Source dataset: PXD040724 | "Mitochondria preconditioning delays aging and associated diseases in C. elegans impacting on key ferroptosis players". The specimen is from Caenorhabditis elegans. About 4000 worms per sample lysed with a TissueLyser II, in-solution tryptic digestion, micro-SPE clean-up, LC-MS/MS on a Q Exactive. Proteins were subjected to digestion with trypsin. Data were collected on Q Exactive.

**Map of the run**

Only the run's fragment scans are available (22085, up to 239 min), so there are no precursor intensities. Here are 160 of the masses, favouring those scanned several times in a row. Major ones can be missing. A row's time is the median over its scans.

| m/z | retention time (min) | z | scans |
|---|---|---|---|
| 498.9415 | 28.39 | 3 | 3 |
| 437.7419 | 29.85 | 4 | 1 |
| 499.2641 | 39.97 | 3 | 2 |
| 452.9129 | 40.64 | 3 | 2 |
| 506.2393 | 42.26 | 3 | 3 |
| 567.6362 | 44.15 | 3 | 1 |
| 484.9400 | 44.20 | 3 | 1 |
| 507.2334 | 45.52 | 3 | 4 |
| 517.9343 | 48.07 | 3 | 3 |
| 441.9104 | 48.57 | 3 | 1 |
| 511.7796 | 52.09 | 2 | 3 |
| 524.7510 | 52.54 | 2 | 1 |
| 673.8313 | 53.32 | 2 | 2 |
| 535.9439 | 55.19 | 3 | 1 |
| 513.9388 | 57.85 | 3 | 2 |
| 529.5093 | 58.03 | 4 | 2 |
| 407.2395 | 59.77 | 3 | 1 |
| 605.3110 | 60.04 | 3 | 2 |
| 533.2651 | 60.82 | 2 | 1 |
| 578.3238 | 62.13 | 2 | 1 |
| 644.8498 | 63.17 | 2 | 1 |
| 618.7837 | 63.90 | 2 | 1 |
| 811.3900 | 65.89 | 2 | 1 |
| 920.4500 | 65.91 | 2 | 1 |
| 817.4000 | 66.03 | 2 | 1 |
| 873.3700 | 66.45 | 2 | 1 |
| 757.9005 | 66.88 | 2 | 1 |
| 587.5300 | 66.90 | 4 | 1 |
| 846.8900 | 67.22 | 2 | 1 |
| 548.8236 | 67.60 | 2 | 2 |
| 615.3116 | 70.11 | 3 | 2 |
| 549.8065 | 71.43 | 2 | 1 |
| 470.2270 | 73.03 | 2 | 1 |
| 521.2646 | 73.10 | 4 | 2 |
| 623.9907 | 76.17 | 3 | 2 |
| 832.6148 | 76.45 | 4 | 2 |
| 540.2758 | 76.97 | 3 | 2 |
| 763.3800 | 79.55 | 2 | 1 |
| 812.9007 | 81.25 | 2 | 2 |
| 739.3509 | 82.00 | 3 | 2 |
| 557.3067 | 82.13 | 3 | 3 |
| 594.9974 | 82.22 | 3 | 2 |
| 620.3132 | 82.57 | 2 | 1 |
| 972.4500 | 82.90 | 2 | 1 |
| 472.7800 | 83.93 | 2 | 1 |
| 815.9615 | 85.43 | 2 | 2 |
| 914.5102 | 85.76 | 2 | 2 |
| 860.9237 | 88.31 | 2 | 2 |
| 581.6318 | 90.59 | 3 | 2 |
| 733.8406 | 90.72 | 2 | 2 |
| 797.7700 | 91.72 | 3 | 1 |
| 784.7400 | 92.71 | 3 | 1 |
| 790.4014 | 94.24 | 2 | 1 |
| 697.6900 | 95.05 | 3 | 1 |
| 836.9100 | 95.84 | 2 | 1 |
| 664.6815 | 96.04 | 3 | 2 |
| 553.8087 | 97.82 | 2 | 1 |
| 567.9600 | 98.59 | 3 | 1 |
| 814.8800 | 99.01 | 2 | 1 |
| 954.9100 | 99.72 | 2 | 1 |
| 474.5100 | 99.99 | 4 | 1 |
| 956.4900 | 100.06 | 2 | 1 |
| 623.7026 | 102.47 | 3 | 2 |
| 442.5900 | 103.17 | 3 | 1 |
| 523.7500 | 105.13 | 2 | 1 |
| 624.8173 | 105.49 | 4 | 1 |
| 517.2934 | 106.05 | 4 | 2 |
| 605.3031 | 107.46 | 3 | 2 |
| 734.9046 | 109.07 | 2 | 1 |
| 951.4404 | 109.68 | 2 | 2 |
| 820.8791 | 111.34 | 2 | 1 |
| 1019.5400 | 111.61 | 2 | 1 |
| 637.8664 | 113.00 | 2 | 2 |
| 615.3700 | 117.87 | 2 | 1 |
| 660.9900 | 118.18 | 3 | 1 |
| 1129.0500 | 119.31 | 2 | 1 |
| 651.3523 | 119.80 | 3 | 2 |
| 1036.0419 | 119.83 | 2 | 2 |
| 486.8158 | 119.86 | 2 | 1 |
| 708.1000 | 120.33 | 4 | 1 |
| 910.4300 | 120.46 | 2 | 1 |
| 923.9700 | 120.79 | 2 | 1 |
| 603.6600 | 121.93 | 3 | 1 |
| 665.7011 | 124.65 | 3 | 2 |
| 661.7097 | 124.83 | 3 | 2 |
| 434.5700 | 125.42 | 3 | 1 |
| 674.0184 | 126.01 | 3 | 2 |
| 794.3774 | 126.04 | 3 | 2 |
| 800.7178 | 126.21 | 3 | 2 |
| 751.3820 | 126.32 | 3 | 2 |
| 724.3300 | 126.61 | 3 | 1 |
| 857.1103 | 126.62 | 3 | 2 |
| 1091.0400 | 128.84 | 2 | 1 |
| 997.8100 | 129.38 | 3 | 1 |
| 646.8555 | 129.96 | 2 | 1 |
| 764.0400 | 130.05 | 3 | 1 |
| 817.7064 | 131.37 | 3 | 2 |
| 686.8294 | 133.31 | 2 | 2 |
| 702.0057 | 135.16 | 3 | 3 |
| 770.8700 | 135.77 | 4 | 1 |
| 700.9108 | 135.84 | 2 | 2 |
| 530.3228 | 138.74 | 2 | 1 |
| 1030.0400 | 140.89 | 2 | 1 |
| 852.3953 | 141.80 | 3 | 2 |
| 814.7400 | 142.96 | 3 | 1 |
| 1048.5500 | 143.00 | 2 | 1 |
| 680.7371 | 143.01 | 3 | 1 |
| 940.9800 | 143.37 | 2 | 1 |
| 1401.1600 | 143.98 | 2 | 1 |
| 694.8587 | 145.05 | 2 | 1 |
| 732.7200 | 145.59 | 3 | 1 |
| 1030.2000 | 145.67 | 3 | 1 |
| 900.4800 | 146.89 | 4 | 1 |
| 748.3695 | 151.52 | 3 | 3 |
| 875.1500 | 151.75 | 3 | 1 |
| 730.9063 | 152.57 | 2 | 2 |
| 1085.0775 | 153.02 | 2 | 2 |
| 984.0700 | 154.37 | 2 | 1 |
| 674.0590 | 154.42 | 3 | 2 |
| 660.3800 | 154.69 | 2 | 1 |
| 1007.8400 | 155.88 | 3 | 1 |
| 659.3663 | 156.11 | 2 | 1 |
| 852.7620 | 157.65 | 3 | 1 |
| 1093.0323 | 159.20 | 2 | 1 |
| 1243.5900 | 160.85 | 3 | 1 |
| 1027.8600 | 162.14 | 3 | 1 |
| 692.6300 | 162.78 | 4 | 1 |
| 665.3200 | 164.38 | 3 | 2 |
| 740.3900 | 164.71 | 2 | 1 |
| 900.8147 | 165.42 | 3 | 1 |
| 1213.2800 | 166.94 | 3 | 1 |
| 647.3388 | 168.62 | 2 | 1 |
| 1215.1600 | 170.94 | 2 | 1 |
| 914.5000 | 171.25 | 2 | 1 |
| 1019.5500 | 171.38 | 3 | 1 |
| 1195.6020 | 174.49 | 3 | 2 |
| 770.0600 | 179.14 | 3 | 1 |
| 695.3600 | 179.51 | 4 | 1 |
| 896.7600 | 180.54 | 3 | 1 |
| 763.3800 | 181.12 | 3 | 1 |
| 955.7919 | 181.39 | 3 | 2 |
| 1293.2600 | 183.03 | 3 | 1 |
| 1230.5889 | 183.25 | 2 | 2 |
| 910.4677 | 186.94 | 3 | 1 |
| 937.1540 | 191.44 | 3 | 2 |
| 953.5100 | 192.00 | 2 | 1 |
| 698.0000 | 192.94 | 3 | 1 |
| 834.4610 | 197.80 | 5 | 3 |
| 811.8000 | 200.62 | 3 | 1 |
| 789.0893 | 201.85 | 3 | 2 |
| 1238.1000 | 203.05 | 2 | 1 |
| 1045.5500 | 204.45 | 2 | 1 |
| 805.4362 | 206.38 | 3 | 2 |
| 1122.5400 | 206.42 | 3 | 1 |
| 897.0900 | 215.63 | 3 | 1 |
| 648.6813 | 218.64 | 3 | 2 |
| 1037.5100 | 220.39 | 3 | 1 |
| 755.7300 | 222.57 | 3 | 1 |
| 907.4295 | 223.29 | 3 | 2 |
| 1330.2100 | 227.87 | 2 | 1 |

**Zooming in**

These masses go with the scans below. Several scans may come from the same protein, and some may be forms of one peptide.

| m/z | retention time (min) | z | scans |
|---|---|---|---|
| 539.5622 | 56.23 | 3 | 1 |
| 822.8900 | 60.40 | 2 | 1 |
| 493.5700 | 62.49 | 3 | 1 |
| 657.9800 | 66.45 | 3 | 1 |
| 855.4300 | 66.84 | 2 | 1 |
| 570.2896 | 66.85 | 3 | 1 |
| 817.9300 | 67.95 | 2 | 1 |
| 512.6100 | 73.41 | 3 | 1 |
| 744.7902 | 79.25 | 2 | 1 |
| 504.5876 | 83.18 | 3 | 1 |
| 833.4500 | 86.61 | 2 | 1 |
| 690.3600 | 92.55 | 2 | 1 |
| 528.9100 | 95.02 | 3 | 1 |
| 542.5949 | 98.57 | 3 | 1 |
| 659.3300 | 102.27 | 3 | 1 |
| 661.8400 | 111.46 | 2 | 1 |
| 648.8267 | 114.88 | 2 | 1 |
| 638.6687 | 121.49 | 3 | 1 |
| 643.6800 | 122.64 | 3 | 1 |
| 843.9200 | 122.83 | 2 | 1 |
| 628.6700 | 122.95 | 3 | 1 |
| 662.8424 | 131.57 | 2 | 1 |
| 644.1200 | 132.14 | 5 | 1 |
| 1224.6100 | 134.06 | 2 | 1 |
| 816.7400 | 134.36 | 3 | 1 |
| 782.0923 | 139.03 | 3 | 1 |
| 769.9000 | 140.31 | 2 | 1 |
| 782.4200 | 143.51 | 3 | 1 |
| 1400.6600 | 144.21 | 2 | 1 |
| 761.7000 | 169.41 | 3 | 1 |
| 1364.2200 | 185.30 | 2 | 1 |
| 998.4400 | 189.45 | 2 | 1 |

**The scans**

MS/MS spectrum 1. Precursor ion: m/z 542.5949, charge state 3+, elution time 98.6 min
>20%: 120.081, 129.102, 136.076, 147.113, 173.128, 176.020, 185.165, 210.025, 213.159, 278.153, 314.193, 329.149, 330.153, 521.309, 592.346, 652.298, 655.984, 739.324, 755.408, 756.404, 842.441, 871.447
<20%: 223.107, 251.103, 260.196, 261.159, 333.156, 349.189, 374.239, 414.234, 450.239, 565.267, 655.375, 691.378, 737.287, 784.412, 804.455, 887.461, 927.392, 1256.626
Matches:
1) FKLFYGMSSDTAMK (confident, 98%)
Source protein: GMP reductase (gmpr-1, O16294)
Labelled peaks:
147.113,y1+
278.153,y2+
349.189,y3+
450.239,y4+
565.267,y5+
652.298,y6+
739.324,y7+
927.392,y9+
756.404,b6+
887.461,b7+
129.102,y1-H2O+
120.081,imm(F)
136.076,imm(Y)

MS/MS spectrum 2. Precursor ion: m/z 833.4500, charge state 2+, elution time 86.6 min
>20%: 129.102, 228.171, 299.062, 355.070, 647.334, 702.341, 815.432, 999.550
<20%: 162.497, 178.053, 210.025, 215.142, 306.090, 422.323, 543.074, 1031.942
Matches:
1) VKEYFALLPSDQQK (fairly confident, 90%)
Source protein: Nematode polyprotein allergen related, post-translationnally cleaved, the diverse 14.5 kDa cleavage products bind lipids and retinol (164.6 kD) (Npa-1) (npa-1, G5EF32)
Labelled peaks:
702.341,y6+
815.432,y7+
999.550,y9+
228.171,b2+
129.102,y1-H2O+

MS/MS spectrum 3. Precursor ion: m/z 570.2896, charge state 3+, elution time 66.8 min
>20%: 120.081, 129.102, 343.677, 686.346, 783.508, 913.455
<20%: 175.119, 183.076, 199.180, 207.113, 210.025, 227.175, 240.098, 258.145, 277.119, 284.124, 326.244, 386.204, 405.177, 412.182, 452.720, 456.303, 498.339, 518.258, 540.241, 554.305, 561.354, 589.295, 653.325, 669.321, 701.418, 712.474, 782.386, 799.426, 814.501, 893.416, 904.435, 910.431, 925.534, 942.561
Matches:
1) TKEFFEQLPADQQK (fairly confident, 90%)
Source protein: Nematode polyprotein allergen related, post-translationnally cleaved, the diverse 14.5 kDa cleavage products bind lipids and retinol (164.6 kD) (Npa-1) (npa-1, G5EF32)
Labelled peaks:
518.258,y4+
589.295,y5+
686.346,y6+
343.677,y6++
799.426,y7+
653.325,b5+
910.431,b7+
129.102,y1-H2O+
258.145,y2-NH3+
386.204,y3-NH3+
669.321,y6-NH3+
893.416,b7-NH3+
277.119,EF internal
284.124,PAD internal
405.177,FEQ internal
412.182,PADQ internal
540.241,PADQQ internal
120.081,imm(F)

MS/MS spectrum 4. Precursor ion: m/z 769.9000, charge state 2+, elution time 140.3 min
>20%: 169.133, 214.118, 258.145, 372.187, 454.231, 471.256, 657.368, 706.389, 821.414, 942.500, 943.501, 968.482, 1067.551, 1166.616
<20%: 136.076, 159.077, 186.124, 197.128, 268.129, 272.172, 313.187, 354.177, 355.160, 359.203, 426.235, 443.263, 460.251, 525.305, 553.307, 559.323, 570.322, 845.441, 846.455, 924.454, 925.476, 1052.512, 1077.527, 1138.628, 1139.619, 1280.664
Matches:
1) TGVNVVFDFVTSPR picked at isotope +1 (confident, 99%)
Source protein: Enoyl reductase (ER) domain-containing protein (CELE_ZK829.7, Q23624)
Labelled peaks:
272.172,y2+
359.203,y3+
460.251,y4+
559.323,y5+
706.389,y6+
821.414,y7+
968.482,y8+
1067.551,y9+
1166.616,y10+
1280.664,y11+
159.077,b2+
258.145,b3+
372.187,b4+
471.256,b5+
570.322,b6+
354.177,b4-H2O+
355.160,b4-NH3+
454.231,b5-NH3+
443.263,a5+
186.124,VN-CO internal
214.118,VN internal
313.187,VNV internal

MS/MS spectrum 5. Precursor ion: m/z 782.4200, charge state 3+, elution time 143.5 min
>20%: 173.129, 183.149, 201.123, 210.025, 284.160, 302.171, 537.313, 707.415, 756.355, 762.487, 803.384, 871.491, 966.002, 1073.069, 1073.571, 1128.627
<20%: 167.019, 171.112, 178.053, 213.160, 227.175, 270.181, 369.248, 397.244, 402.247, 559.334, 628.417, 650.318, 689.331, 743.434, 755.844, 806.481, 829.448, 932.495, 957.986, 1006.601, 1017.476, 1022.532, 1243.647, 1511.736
Matches:
1) TVTIPYRGDVN(deam)GTVQDILGGIR (fairly confident, 85%)
Source protein: GMP reductase (gmpr-1, O16294)
Labelled peaks:
402.247,y4+
628.417,y6+
743.434,y7+
871.491,y8+
1128.627,y11+
1243.647,y12+
966.002,y18++
1022.532,y19++
1073.069,y20++
201.123,b2+
302.171,b3+
284.160,b3-H2O+
397.244,b4-H2O+
173.129,a2+
171.112,LG internal
227.175,IL internal
1073.571,y20++ isotope

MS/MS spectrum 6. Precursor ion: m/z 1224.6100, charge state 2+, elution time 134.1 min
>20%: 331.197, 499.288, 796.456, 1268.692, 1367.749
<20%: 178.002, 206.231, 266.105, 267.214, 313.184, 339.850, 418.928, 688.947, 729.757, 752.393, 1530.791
Matches:
1) VTQQTNDMYVPFEVPTVPAPSK (fairly confident, 90%)
Source protein: GMP reductase (gmpr-1, O16294)
Labelled peaks:
331.197,y3+
499.288,y5+
796.456,y8+
1268.692,y12+
1367.749,y13+
313.184,y3-H2O+

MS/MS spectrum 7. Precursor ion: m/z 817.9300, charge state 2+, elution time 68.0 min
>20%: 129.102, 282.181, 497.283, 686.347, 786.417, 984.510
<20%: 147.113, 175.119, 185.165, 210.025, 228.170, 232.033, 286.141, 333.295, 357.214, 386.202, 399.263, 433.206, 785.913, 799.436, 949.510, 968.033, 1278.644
Matches:
1) VKEFFGQLPADQQK (fairly confident, 90%)
Source protein: Nematode polyprotein allergen related, post-translationnally cleaved, the diverse 14.5 kDa cleavage products bind lipids and retinol (164.6 kD) (Npa-1) (npa-1, G5EF32)
Labelled peaks:
147.113,y1+
686.347,y6+
799.436,y7+
984.510,y9+
1278.644,y11+
228.170,b2+
357.214,b3+
949.510,b8+
129.102,y1-H2O+
386.202,y3-NH3+
282.181,LPA internal

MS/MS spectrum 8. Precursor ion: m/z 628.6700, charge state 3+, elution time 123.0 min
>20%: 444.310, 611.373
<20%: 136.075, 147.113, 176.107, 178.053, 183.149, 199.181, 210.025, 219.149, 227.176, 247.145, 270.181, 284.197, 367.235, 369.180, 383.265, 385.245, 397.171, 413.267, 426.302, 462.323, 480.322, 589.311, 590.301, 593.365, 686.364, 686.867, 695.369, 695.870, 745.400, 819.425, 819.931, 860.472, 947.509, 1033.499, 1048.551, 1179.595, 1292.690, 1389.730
Matches:
1) VFFTPLMTSEELDKVK (fairly confident, 90%)
Source protein: Nematode polyprotein allergen related, post-translationnally cleaved, the diverse 14.5 kDa cleavage products bind lipids and retinol (164.6 kD) (Npa-1) (npa-1, G5EF32)
Labelled peaks:
147.113,y1+
860.472,y7+
947.509,y8+
1048.551,y9+
1179.595,y10+
590.301,y10++
1292.690,y11+
1389.730,y12+
695.369,y12++
819.425,y14++
247.145,b2+
686.364,y12-H2O++
686.867,y12-NH3++
219.149,a2+
695.870,y12++ isotope
819.931,y14++ isotope

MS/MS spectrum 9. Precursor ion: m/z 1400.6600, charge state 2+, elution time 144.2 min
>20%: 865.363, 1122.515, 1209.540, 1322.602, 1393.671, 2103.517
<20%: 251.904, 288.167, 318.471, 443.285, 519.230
Matches:
1) AFAASASPDTFNNLAISSGISDNDWTK (tentative, 60%)
Source protein: GMP reductase (gmpr-1, O16294), if the peptide is right
Labelled peaks:
865.363,y7+
1122.515,y10+
1209.540,y11+
1322.602,y12+
1393.671,y13+

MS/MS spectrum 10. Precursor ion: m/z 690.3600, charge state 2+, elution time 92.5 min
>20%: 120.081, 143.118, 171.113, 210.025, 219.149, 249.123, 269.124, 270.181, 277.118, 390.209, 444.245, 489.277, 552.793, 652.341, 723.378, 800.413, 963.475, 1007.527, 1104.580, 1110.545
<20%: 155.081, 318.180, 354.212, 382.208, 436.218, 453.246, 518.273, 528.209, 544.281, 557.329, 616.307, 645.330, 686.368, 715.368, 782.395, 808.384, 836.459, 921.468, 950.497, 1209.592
Matches:
1) VAVFYNELPAEK (confident, 99%)
Source protein: Nematode polyprotein allergen related, post-translationnally cleaved, the diverse 14.5 kDa cleavage products bind lipids and retinol (164.6 kD) (Npa-1) (npa-1, G5EF32)
Labelled peaks:
444.245,y4+
557.329,y5+
686.368,y6+
800.413,y7+
963.475,y8+
1110.545,y9+
171.113,b2+
270.181,b3+
1104.580,b10+
143.118,a2+
318.180,AVF internal
120.081,imm(F)

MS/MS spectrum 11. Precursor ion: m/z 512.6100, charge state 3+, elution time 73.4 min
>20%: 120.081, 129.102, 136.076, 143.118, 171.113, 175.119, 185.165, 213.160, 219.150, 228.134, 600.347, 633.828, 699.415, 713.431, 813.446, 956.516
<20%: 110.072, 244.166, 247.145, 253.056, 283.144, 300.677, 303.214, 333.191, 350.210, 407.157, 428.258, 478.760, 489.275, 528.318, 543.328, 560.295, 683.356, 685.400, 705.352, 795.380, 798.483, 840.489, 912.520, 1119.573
Against scan 10, this peptide measures about 156.10 Da heavier. Shared peaks include that scan's b2+. Moved by the same mass: scan 10's y4+ to 600.347 (y5+ here), y5+ to 713.431 (y6+ here), y7+ to 956.516 (y8+ here), y8+ to 1119.573 (y9+ here).
Matches:
1) VAVFYNELPAEKR (confident, 99%)
Source protein: Nematode polyprotein allergen related, post-translationnally cleaved, the diverse 14.5 kDa cleavage products bind lipids and retinol (164.6 kD) (Npa-1) (npa-1, G5EF32)
Labelled peaks:
175.119,y1+
303.214,y2+
600.347,y5+
300.677,y5++
713.431,y6+
956.516,y8+
478.760,y8++
1119.573,y9+
560.295,y9++
633.828,y10++
683.356,y11++
171.113,b2+
143.118,a2+
219.150,VF-CO internal
247.145,VF internal
407.157,YNE internal
120.081,imm(F)
136.076,imm(Y)

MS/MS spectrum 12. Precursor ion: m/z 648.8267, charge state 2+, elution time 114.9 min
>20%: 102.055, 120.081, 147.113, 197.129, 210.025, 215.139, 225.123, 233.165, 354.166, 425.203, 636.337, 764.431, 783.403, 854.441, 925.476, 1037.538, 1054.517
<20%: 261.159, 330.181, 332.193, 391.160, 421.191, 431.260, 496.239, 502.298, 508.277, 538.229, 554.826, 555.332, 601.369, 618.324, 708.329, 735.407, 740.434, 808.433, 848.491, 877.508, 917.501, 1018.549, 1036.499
Matches:
1) EIEAAFQDFVK (confident, 99%)
Source protein: Nematode polyprotein allergen related, post-translationnally cleaved, the diverse 14.5 kDa cleavage products bind lipids and retinol (164.6 kD) (Npa-1) (npa-1, G5EF32)
Labelled peaks:
147.113,y1+
508.277,y4+
636.337,y5+
783.403,y6+
854.441,y7+
925.476,y8+
1054.517,y9+
618.324,y5-H2O+
225.123,b2-H2O+
354.166,b3-H2O+
425.203,b4-H2O+
496.239,b5-H2O+
102.055,a1+
215.139,a2+
391.160,FQD internal
538.229,FQDF internal
120.081,imm(F)

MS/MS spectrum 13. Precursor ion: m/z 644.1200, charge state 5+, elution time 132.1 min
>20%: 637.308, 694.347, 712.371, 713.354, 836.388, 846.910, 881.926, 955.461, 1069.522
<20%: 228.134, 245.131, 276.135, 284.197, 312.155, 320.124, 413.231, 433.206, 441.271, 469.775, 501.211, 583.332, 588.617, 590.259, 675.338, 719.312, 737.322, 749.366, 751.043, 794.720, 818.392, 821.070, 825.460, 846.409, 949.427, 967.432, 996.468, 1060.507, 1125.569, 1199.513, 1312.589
Matches:
1) AFGAGADFVMIGGLFAGHDQSGGDLIEHNGKK (fairly confident, 90%)
Source protein: GMP reductase (gmpr-1, O16294)
Labelled peaks:
583.332,y5+
712.371,y6+
825.460,y7+
413.231,y7++
469.775,y8++
749.366,y14++
846.409,y16++
881.926,y17++
955.461,y18++
637.308,y18+++
1125.569,y22++
276.135,b3+
590.259,b7+
737.322,b8+
836.388,b9+
967.432,b10+
1060.507,y21-NH3++
719.312,b8-H2O+
818.392,b9-H2O+
949.427,b10-H2O+
228.134,IGG internal
245.131,MI internal
433.206,ADFV internal
846.910,y16++ isotope

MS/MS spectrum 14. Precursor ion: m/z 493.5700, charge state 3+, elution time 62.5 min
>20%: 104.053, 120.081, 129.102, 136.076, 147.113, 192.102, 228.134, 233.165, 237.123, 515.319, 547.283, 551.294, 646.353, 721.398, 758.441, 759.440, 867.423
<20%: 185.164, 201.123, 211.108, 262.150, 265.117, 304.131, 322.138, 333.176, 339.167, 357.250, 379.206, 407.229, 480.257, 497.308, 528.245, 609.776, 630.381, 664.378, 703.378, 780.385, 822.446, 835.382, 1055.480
Matches:
1) LFYGMSSDTAMKK (fairly confident, 90%)
Source protein: GMP reductase (gmpr-1, O16294)
Labelled peaks:
147.113,y1+
780.385,y7+
867.423,y8+
1055.480,y10+
528.245,y10++
609.776,y11++
129.102,y1-H2O+
233.165,a2+
304.131,TAM internal
104.053,imm(M)
120.081,imm(F)
136.076,imm(Y)

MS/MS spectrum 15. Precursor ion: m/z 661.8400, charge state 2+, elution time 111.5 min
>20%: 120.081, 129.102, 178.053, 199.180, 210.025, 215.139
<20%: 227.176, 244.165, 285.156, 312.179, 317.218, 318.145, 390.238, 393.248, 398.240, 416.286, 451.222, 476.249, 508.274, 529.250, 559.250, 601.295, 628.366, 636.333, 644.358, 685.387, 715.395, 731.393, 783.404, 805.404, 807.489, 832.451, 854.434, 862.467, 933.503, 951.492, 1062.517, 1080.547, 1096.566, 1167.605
Matches:
1) EIEPAFQDFVK (fairly confident, 90%)
Source protein: Nematode polyprotein allergen related, post-translationnally cleaved, the diverse 14.5 kDa cleavage products bind lipids and retinol (164.6 kD) (Npa-1) (npa-1, G5EF32)
Labelled peaks:
393.248,y3+
508.274,y4+
636.333,y5+
783.404,y6+
854.434,y7+
951.492,y8+
476.249,y8++
129.102,y1-H2O+
1062.517,y9-H2O+
451.222,b4-H2O+
215.139,a2+
559.250,PAFQD internal
120.081,imm(F)
Probable co-eluting peptide: GVSFTFGPDVVAK, 2+, precursor 662.35. Ions: y3+ 317.218, y4+ 416.286, y6+ 628.366, y7+ 685.387, y8+ 832.451, y9+ 933.503, y11+ 1167.605

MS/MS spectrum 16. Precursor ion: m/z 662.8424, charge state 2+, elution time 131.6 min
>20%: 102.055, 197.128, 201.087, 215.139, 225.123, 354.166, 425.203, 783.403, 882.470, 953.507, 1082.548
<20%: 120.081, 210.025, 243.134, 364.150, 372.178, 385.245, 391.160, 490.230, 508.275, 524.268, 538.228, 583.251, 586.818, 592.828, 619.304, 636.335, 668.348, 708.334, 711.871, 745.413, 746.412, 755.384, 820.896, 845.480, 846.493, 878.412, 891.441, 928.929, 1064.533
Matches:
1) EIEAVFQDFVK (confident, 99%)
Source protein: Nematode polyprotein allergen related, post-translationnally cleaved, the diverse 14.5 kDa cleavage products bind lipids and retinol (164.6 kD) (Npa-1) (npa-1, G5EF32)
Labelled peaks:
508.275,y4+
636.335,y5+
783.403,y6+
882.470,y7+
953.507,y8+
1082.548,y9+
243.134,b2+
372.178,b3+
619.304,y5-NH3+
1064.533,y9-H2O+
225.123,b2-H2O+
354.166,b3-H2O+
425.203,b4-H2O+
524.268,b5-H2O+
102.055,a1+
215.139,a2+
201.087,EA internal
391.160,FQD internal
490.230,VFQD internal
538.228,FQDF internal
120.081,imm(F)

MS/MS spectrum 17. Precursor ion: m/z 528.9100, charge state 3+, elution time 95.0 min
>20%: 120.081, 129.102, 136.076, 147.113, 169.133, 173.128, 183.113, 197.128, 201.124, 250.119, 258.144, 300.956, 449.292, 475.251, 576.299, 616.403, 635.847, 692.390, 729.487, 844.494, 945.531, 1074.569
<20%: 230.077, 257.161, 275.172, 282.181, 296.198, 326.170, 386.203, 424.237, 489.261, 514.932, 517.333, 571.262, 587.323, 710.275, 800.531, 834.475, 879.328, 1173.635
Matches:
1) DNDLHDWLTAEQK (fairly confident, 90%)
Source protein: Nematode polyprotein allergen related, post-translationnally cleaved, the diverse 14.5 kDa cleavage products bind lipids and retinol (164.6 kD) (Npa-1) (npa-1, G5EF32)
Labelled peaks:
147.113,y1+
275.172,y2+
475.251,y4+
576.299,y5+
230.077,b2+
710.275,b6+
129.102,y1-H2O+
257.161,y2-H2O+
258.144,y2-NH3+
386.203,y3-H2O+
879.328,b7-NH3+

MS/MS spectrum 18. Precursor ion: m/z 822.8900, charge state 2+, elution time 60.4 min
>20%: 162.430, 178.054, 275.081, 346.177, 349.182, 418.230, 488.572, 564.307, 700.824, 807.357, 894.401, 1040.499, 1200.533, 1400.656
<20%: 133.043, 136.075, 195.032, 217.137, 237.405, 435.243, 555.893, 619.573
Matches:
1) MLTVC(cam)GEVYKDSSR (fairly confident, 90%)
Source protein: Nematode polyprotein allergen related, post-translationnally cleaved, the diverse 14.5 kDa cleavage products bind lipids and retinol (164.6 kD) (Npa-1) (npa-1, G5EF32)
Labelled peaks:
349.182,y3+
1040.499,y9+
1200.533,y10+
1400.656,y12+
700.824,y12++
346.177,b3+
217.137,a2+
133.043,imm(C(cam))
136.075,imm(Y)

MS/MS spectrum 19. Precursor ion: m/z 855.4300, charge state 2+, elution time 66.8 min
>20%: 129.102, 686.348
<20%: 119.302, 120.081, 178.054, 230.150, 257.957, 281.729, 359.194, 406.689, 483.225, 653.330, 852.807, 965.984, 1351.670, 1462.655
Matches:
1) TKEFFEQLPADQQK picked at isotope +1 (leaning, 75%)
2) TKEFFEQ(deam)LPADQQK (doubtful, 15%)
Source protein: Nematode polyprotein allergen related, post-translationnally cleaved, the diverse 14.5 kDa cleavage products bind lipids and retinol (164.6 kD) (Npa-1) (npa-1, G5EF32)
Labelled peaks for the leading candidate:
686.348,y6+
230.150,b2+
359.194,b3+
653.330,b5+
129.102,y1-H2O+
120.081,imm(F)

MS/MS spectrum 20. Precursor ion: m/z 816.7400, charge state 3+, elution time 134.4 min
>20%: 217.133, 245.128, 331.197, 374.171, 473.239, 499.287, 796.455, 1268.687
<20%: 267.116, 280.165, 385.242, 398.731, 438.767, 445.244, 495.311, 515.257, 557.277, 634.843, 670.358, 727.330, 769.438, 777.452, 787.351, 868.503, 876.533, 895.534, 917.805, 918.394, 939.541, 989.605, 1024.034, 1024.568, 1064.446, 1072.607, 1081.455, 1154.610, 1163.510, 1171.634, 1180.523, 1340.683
Same neutral mass as scan 6, in a different charge state and at about the same time. Shared peaks include scan 6's y3+, y5+, y8+ and y12+.
Matches:
1) VTQQTNDMYVPFEVPTVPAPSK (fairly confident, 90%)
Source protein: GMP reductase (gmpr-1, O16294)
Labelled peaks:
331.197,y3+
499.287,y5+
796.455,y8+
398.731,y8++
895.534,y9+
1024.568,y10+
1171.634,y11+
1268.687,y12+
634.843,y12++
787.351,b7+
918.394,b8+
1081.455,b9+
1180.523,b10+
1154.610,y11-NH3+
1064.446,b9-NH3+
1163.510,b10-NH3+
217.133,PF-CO internal
245.128,PF internal
374.171,PFE internal
473.239,VPFE internal

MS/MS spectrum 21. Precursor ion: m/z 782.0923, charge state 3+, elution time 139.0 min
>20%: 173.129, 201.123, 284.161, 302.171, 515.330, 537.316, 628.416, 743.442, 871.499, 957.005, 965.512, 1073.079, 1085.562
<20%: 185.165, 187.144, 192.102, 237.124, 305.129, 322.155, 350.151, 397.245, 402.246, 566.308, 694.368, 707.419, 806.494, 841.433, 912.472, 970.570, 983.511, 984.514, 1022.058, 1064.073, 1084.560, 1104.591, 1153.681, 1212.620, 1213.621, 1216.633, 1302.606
Compared with scan 5, this peptide measures about 0.98 Da lighter. Recurring here: scan 5's b2+, b3+, y4+, y6+, y7+ and y8+. Moved by the same mass, divided by the ion's charge: that scan's y18++ to 965.512, y19++ to 1022.058.
Matches:
1) TVTIPYRGDVNGTVQDILGGIR (confident, 99%)
Source protein: GMP reductase (gmpr-1, O16294)
Labelled peaks:
402.246,y4+
515.330,y5+
628.416,y6+
743.442,y7+
871.499,y8+
970.570,y9+
965.512,y18++
1022.058,y19++
201.123,b2+
302.171,b3+
1216.633,b11+
957.005,y18-NH3++
1064.073,y20-NH3++
284.161,b3-H2O+
397.245,b4-H2O+
173.129,a2+
Probable co-eluting peptide: WYQTAAFQPFFR, 2+, precursor 781.38. Ions: b2+ 350.151, y4+ 566.308, y5+ 694.368, y6+ 841.433, y7+ 912.472, y8+ 983.511, y9+ 1084.560, y10+ 1212.620

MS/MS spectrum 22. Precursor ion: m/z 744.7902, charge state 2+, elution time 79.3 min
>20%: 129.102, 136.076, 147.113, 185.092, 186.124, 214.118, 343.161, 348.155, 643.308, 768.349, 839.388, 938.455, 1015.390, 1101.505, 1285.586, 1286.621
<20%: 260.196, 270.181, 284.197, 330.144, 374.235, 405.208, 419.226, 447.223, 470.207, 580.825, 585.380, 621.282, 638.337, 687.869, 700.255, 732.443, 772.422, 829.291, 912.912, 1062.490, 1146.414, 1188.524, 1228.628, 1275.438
Matches:
1) NVEMWEDDC(cam)YK (confident, 99%)
Source protein: Nematode polyprotein allergen related, post-translationnally cleaved, the diverse 14.5 kDa cleavage products bind lipids and retinol (164.6 kD) (Npa-1) (npa-1, G5EF32)
Labelled peaks:
147.113,y1+
470.207,y3+
700.255,y5+
829.291,y6+
1015.390,y7+
1146.414,y8+
214.118,b2+
343.161,b3+
129.102,y1-H2O+
186.124,a2+
136.076,imm(Y)

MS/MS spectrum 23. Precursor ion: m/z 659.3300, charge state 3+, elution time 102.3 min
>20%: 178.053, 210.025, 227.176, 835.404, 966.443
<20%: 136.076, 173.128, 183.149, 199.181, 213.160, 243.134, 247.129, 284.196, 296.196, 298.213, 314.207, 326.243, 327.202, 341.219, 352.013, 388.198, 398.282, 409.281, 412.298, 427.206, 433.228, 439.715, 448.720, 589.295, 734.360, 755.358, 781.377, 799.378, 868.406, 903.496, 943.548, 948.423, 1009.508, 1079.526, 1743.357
Matches:
1) C(cam)KVYFTPLMTSEELEK picked at isotope +1 (fairly confident, 90%)
Source protein: Nematode polyprotein allergen related, post-translationnally cleaved, the diverse 14.5 kDa cleavage products bind lipids and retinol (164.6 kD) (Npa-1) (npa-1, G5EF32)
Labelled peaks:
734.360,y6+
835.404,y7+
966.443,y8+
1079.526,y9+
388.198,b3+
799.378,b6+
448.720,b7++
1009.508,b8+
948.423,y8-H2O+
781.377,b6-H2O+
439.715,b7-H2O++
136.076,imm(Y)

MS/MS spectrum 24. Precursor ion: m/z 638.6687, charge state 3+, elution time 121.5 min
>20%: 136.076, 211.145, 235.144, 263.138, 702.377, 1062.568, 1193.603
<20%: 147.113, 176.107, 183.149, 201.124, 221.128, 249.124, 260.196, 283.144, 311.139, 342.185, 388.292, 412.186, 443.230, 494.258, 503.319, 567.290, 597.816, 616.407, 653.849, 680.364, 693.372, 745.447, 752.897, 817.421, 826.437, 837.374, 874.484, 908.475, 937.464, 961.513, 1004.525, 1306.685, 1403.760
Matches:
1) VYFTPLMTSEELDKIK (confident, 99%)
Source protein: Nematode polyprotein allergen related, post-translationnally cleaved, the diverse 14.5 kDa cleavage products bind lipids and retinol (164.6 kD) (Npa-1) (npa-1, G5EF32)
Labelled peaks:
147.113,y1+
260.196,y2+
388.292,y3+
503.319,y4+
616.407,y5+
745.447,y6+
874.484,y7+
961.513,y8+
1062.568,y9+
1193.603,y10+
1306.685,y11+
653.849,y11++
1403.760,y12+
702.377,y12++
752.897,y13++
826.437,y14++
263.138,b2+
693.372,y12-H2O++
817.421,y14-H2O++
235.144,a2+
183.149,PL-CO internal
211.145,PL internal
221.128,FT-CO internal
249.124,FT internal
283.144,YF-CO internal
311.139,YF internal
342.185,PLM internal
412.186,YFT internal
443.230,TPLM internal
136.076,imm(Y)

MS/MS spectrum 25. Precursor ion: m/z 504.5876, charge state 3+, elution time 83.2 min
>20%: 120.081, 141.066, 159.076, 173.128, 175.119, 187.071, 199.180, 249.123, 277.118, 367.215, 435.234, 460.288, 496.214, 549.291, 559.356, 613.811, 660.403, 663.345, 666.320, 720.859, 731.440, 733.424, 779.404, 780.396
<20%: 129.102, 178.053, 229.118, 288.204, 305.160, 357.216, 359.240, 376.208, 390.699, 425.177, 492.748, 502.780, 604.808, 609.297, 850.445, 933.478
Matches:
1) ADVELDREYVFR (confident, 99%)
Source protein: GMP reductase (gmpr-1, O16294)
Labelled peaks:
175.119,y1+
435.234,y6++
492.748,y7++
549.291,y8++
613.811,y9++
663.345,y10++
720.859,y11++
187.071,b2+
305.160,y2-NH3+
604.808,y9-H2O++
159.076,a2+
229.118,VE internal
120.081,imm(F)
Probable co-eluting peptide: ASHEAIGLATVTALR, 3+, precursor 503.95. Ions: y2+ 288.204, y3+ 359.240, b4+ 425.177, y4+ 460.288, b5+ 496.214, y5+ 559.356, b6+ 609.297, y6+ 660.403, b7+ 666.320, y7+ 731.440, b8+ 779.404, b9+ 850.445

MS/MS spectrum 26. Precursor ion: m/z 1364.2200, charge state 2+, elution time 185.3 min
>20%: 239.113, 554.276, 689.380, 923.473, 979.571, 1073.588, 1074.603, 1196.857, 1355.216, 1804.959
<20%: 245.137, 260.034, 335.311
Matches:
1) HTIMAGNVVTGEMVEELILSGADIVK picked at isotope +1 (tentative, 60%)
Source protein: GMP reductase (gmpr-1, O16294), if the peptide is right
Labelled peaks:
689.380,y7+
239.113,b2+
554.276,b5+
923.473,b9+
1355.216,prec-NH3++

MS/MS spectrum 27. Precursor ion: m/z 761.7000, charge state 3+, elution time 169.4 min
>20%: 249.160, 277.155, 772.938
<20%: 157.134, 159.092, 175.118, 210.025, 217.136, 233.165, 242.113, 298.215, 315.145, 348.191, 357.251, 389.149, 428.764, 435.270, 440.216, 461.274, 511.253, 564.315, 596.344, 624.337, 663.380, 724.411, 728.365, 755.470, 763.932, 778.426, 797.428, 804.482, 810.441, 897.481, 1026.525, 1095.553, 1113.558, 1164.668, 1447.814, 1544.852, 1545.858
Matches:
1) YIC(cam)LDVANGYSESFVEFIR picked at isotope +1 (leaning, 70%)
2) YIC(cam)LDVAN(deam)GYSESFVEFIR (doubtful, 30%)
Source protein: GMP reductase (gmpr-1, O16294)
Labelled peaks for the leading candidate:
175.118,y1+
435.270,y3+
564.315,y4+
663.380,y5+
810.441,y6+
897.481,y7+
1026.525,y8+
1113.558,y9+
277.155,b2+
1095.553,y9-H2O+
249.160,a2+
389.149,C(cam)LD internal

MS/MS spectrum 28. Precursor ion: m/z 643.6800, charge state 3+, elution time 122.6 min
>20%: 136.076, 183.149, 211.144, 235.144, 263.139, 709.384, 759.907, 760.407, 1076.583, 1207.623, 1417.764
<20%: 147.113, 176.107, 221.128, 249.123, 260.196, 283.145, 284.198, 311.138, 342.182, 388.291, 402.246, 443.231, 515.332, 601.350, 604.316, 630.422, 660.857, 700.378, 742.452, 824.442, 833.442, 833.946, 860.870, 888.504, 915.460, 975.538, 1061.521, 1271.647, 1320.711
Matches:
1) VYFTPLMTSEELEKIK picked at isotope +1 (confident, 99%)
Source protein: Nematode polyprotein allergen related, post-translationnally cleaved, the diverse 14.5 kDa cleavage products bind lipids and retinol (164.6 kD) (Npa-1) (npa-1, G5EF32)
Labelled peaks:
147.113,y1+
260.196,y2+
388.291,y3+
630.422,y5+
888.504,y7+
975.538,y8+
1076.583,y9+
1207.623,y10+
604.316,y10++
1320.711,y11+
660.857,y11++
1417.764,y12+
709.384,y12++
759.907,y13++
833.442,y14++
263.139,b2+
700.378,y12-H2O++
824.442,y14-H2O++
235.144,a2+
183.149,PL-CO internal
211.144,PL internal
221.128,FT-CO internal
249.123,FT internal
283.145,YF-CO internal
311.138,YF internal
342.182,PLM internal
443.231,TPLM internal
136.076,imm(Y)
760.407,y13++ isotope
833.946,y14++ isotope

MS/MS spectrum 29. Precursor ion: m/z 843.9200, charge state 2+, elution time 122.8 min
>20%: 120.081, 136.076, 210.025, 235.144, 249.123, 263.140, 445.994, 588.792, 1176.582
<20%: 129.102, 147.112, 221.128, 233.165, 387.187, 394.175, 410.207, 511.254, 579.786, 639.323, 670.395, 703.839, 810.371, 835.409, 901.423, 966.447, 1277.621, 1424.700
Matches:
1) VYFTPLMTSEELEK (fairly confident, 90%)
Source protein: Nematode polyprotein allergen related, post-translationnally cleaved, the diverse 14.5 kDa cleavage products bind lipids and retinol (164.6 kD) (Npa-1) (npa-1, G5EF32)
Labelled peaks:
147.112,y1+
835.409,y7+
966.447,y8+
1176.582,y10+
588.792,y10++
1277.621,y11+
639.323,y11++
1424.700,y12+
263.140,b2+
410.207,b3+
511.254,b4+
129.102,y1-H2O+
579.786,y10-H2O++
703.839,y12-H2O++
235.144,a2+
221.128,FT-CO internal
249.123,FT internal
120.081,imm(F)
136.076,imm(Y)

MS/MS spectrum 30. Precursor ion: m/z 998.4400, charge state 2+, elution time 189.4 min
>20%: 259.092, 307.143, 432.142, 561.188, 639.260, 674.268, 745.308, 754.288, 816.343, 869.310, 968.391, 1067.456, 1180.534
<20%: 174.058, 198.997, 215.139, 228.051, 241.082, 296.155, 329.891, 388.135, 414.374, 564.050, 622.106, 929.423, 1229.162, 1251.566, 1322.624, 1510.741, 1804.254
Matches: not identified

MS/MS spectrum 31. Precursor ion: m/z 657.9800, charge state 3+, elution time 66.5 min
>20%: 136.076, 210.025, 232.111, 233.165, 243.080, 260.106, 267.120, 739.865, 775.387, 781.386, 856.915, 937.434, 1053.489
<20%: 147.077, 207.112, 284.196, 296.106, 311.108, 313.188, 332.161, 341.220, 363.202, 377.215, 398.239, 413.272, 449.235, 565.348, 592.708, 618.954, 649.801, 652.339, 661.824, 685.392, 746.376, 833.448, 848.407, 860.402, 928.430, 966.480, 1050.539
Matches:
1) VC(cam)YAGVC(cam)LTDREVSNTK (fairly confident, 90%)
Source protein: Enoyl reductase (ER) domain-containing protein (CELE_ZK829.7, Q23624)
Labelled peaks:
449.235,y4+
833.448,y7+
661.824,y11++
739.865,y13++
775.387,y14++
856.915,y15++
260.106,b2+
848.407,y15-NH3++
928.430,y16-NH3++
232.111,a2+
136.076,imm(Y)
Probable co-eluting peptide: IFSNAEFQTTR, 2+, precursor 657.33. Ions: y3+ 377.215, y5+ 652.339, y6+ 781.386, y9+ 1053.489

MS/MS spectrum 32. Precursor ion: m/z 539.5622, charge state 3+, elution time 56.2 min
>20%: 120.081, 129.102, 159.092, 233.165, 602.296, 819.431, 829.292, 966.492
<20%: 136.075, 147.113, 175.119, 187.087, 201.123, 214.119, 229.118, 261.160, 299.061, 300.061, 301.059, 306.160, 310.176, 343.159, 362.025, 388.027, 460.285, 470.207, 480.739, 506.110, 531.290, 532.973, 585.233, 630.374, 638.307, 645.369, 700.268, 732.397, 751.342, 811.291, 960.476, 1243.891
Matches:
1) KNVEMWEDDC(cam)YK (confident, 99%)
Source protein: Nematode polyprotein allergen related, post-translationnally cleaved, the diverse 14.5 kDa cleavage products bind lipids and retinol (164.6 kD) (Npa-1) (npa-1, G5EF32)
Labelled peaks:
147.113,y1+
310.176,y2+
470.207,y3+
585.233,y4+
602.296,b5+
129.102,y1-H2O+
811.291,y6-H2O+
343.159,NVE internal
136.075,imm(Y)
159.092,imm(W)

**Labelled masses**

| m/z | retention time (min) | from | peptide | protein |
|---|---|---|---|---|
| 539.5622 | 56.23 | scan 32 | KNVEMWEDDC(cam)YK | npa-1 |
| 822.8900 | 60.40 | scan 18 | MLTVC(cam)GEVYKDSSR | npa-1 |
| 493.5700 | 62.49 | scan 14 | LFYGMSSDTAMKK | gmpr-1 |
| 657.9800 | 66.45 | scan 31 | VC(cam)YAGVC(cam)LTDREVSNTK | Enoyl reductase (ER) domain-containing protein (Q23624) |
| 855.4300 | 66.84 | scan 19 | TKEFFEQLPADQQK picked at isotope +1 (uncertain) | npa-1 |
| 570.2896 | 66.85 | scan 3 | TKEFFEQLPADQQK | npa-1 |
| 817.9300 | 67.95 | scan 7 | VKEFFGQLPADQQK | npa-1 |
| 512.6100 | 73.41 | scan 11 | VAVFYNELPAEKR | npa-1 |
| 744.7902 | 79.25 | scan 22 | NVEMWEDDC(cam)YK | npa-1 |
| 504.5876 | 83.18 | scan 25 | ADVELDREYVFR | gmpr-1 |
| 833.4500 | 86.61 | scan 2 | VKEYFALLPSDQQK | npa-1 |
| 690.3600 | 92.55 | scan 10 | VAVFYNELPAEK | npa-1 |
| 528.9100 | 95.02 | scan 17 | DNDLHDWLTAEQK | npa-1 |
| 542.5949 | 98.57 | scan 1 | FKLFYGMSSDTAMK | gmpr-1 |
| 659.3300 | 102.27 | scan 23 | C(cam)KVYFTPLMTSEELEK picked at isotope +1 | npa-1 |
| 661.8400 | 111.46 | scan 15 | EIEPAFQDFVK | npa-1 |
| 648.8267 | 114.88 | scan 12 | EIEAAFQDFVK | npa-1 |
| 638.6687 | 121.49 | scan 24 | VYFTPLMTSEELDKIK | npa-1 |
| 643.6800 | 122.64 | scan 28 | VYFTPLMTSEELEKIK picked at isotope +1 | npa-1 |
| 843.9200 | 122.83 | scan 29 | VYFTPLMTSEELEK | npa-1 |
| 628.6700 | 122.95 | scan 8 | VFFTPLMTSEELDKVK | npa-1 |
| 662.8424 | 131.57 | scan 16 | EIEAVFQDFVK | npa-1 |
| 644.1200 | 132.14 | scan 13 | AFGAGADFVMIGGLFAGHDQSGGDLIEHNGKK | gmpr-1 |
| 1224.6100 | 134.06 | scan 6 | VTQQTNDMYVPFEVPTVPAPSK | gmpr-1 |
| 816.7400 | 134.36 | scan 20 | VTQQTNDMYVPFEVPTVPAPSK | gmpr-1 |
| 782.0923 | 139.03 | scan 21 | TVTIPYRGDVNGTVQDILGGIR | gmpr-1 |
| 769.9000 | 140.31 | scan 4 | TGVNVVFDFVTSPR picked at isotope +1 | Enoyl reductase (ER) domain-containing protein (Q23624) |
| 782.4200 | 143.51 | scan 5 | TVTIPYRGDVN(deam)GTVQDILGGIR | gmpr-1 |
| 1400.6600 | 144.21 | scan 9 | AFAASASPDTFNNLAISSGISDNDWTK (uncertain) | gmpr-1, if the peptide is right |
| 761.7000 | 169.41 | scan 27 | YIC(cam)LDVANGYSESFVEFIR picked at isotope +1 (uncertain) | gmpr-1 |
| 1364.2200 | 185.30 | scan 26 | HTIMAGNVVTGEMVEELILSGADIVK picked at isotope +1 (uncertain) | gmpr-1, if the peptide is right |
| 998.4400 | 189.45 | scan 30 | unknown | - |

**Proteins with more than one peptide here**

- Scans 1, 5, 6, 13, 14, 20, 21, 25 and 27: 7 peptides of GMP reductase (gmpr-1, O16294). These scans cover residues 28-39, 126-144, 232-278, 293-314 and 337-358 of its 358 residues. Scans 9 and 26 may belong here too.
- Scans 2, 3, 7, 8, 10, 11, 12, 15, 16, 17, 18, 19, 22, 23, 24, 28, 29 and 32: 17 peptides of Nematode polyprotein allergen related, post-translationnally cleaved, the diverse 14.5 kDa cleavage products bind lipids and retinol (164.6 kD) (Npa-1) (npa-1, G5EF32). These scans cover residues 31-43, 60-72, 128-139, 273-283, 309-322, 332-349, 380-393, 433-446, 458-473, 645-655, 706-721, 806-819 and 894-904 of its 1440 residues.
- Scans 4 and 31: 2 peptides of Enoyl reductase (ER) domain-containing protein (CELE_ZK829.7, Q23624). These scans cover residues 39-55 and 241-254 of its 372 residues.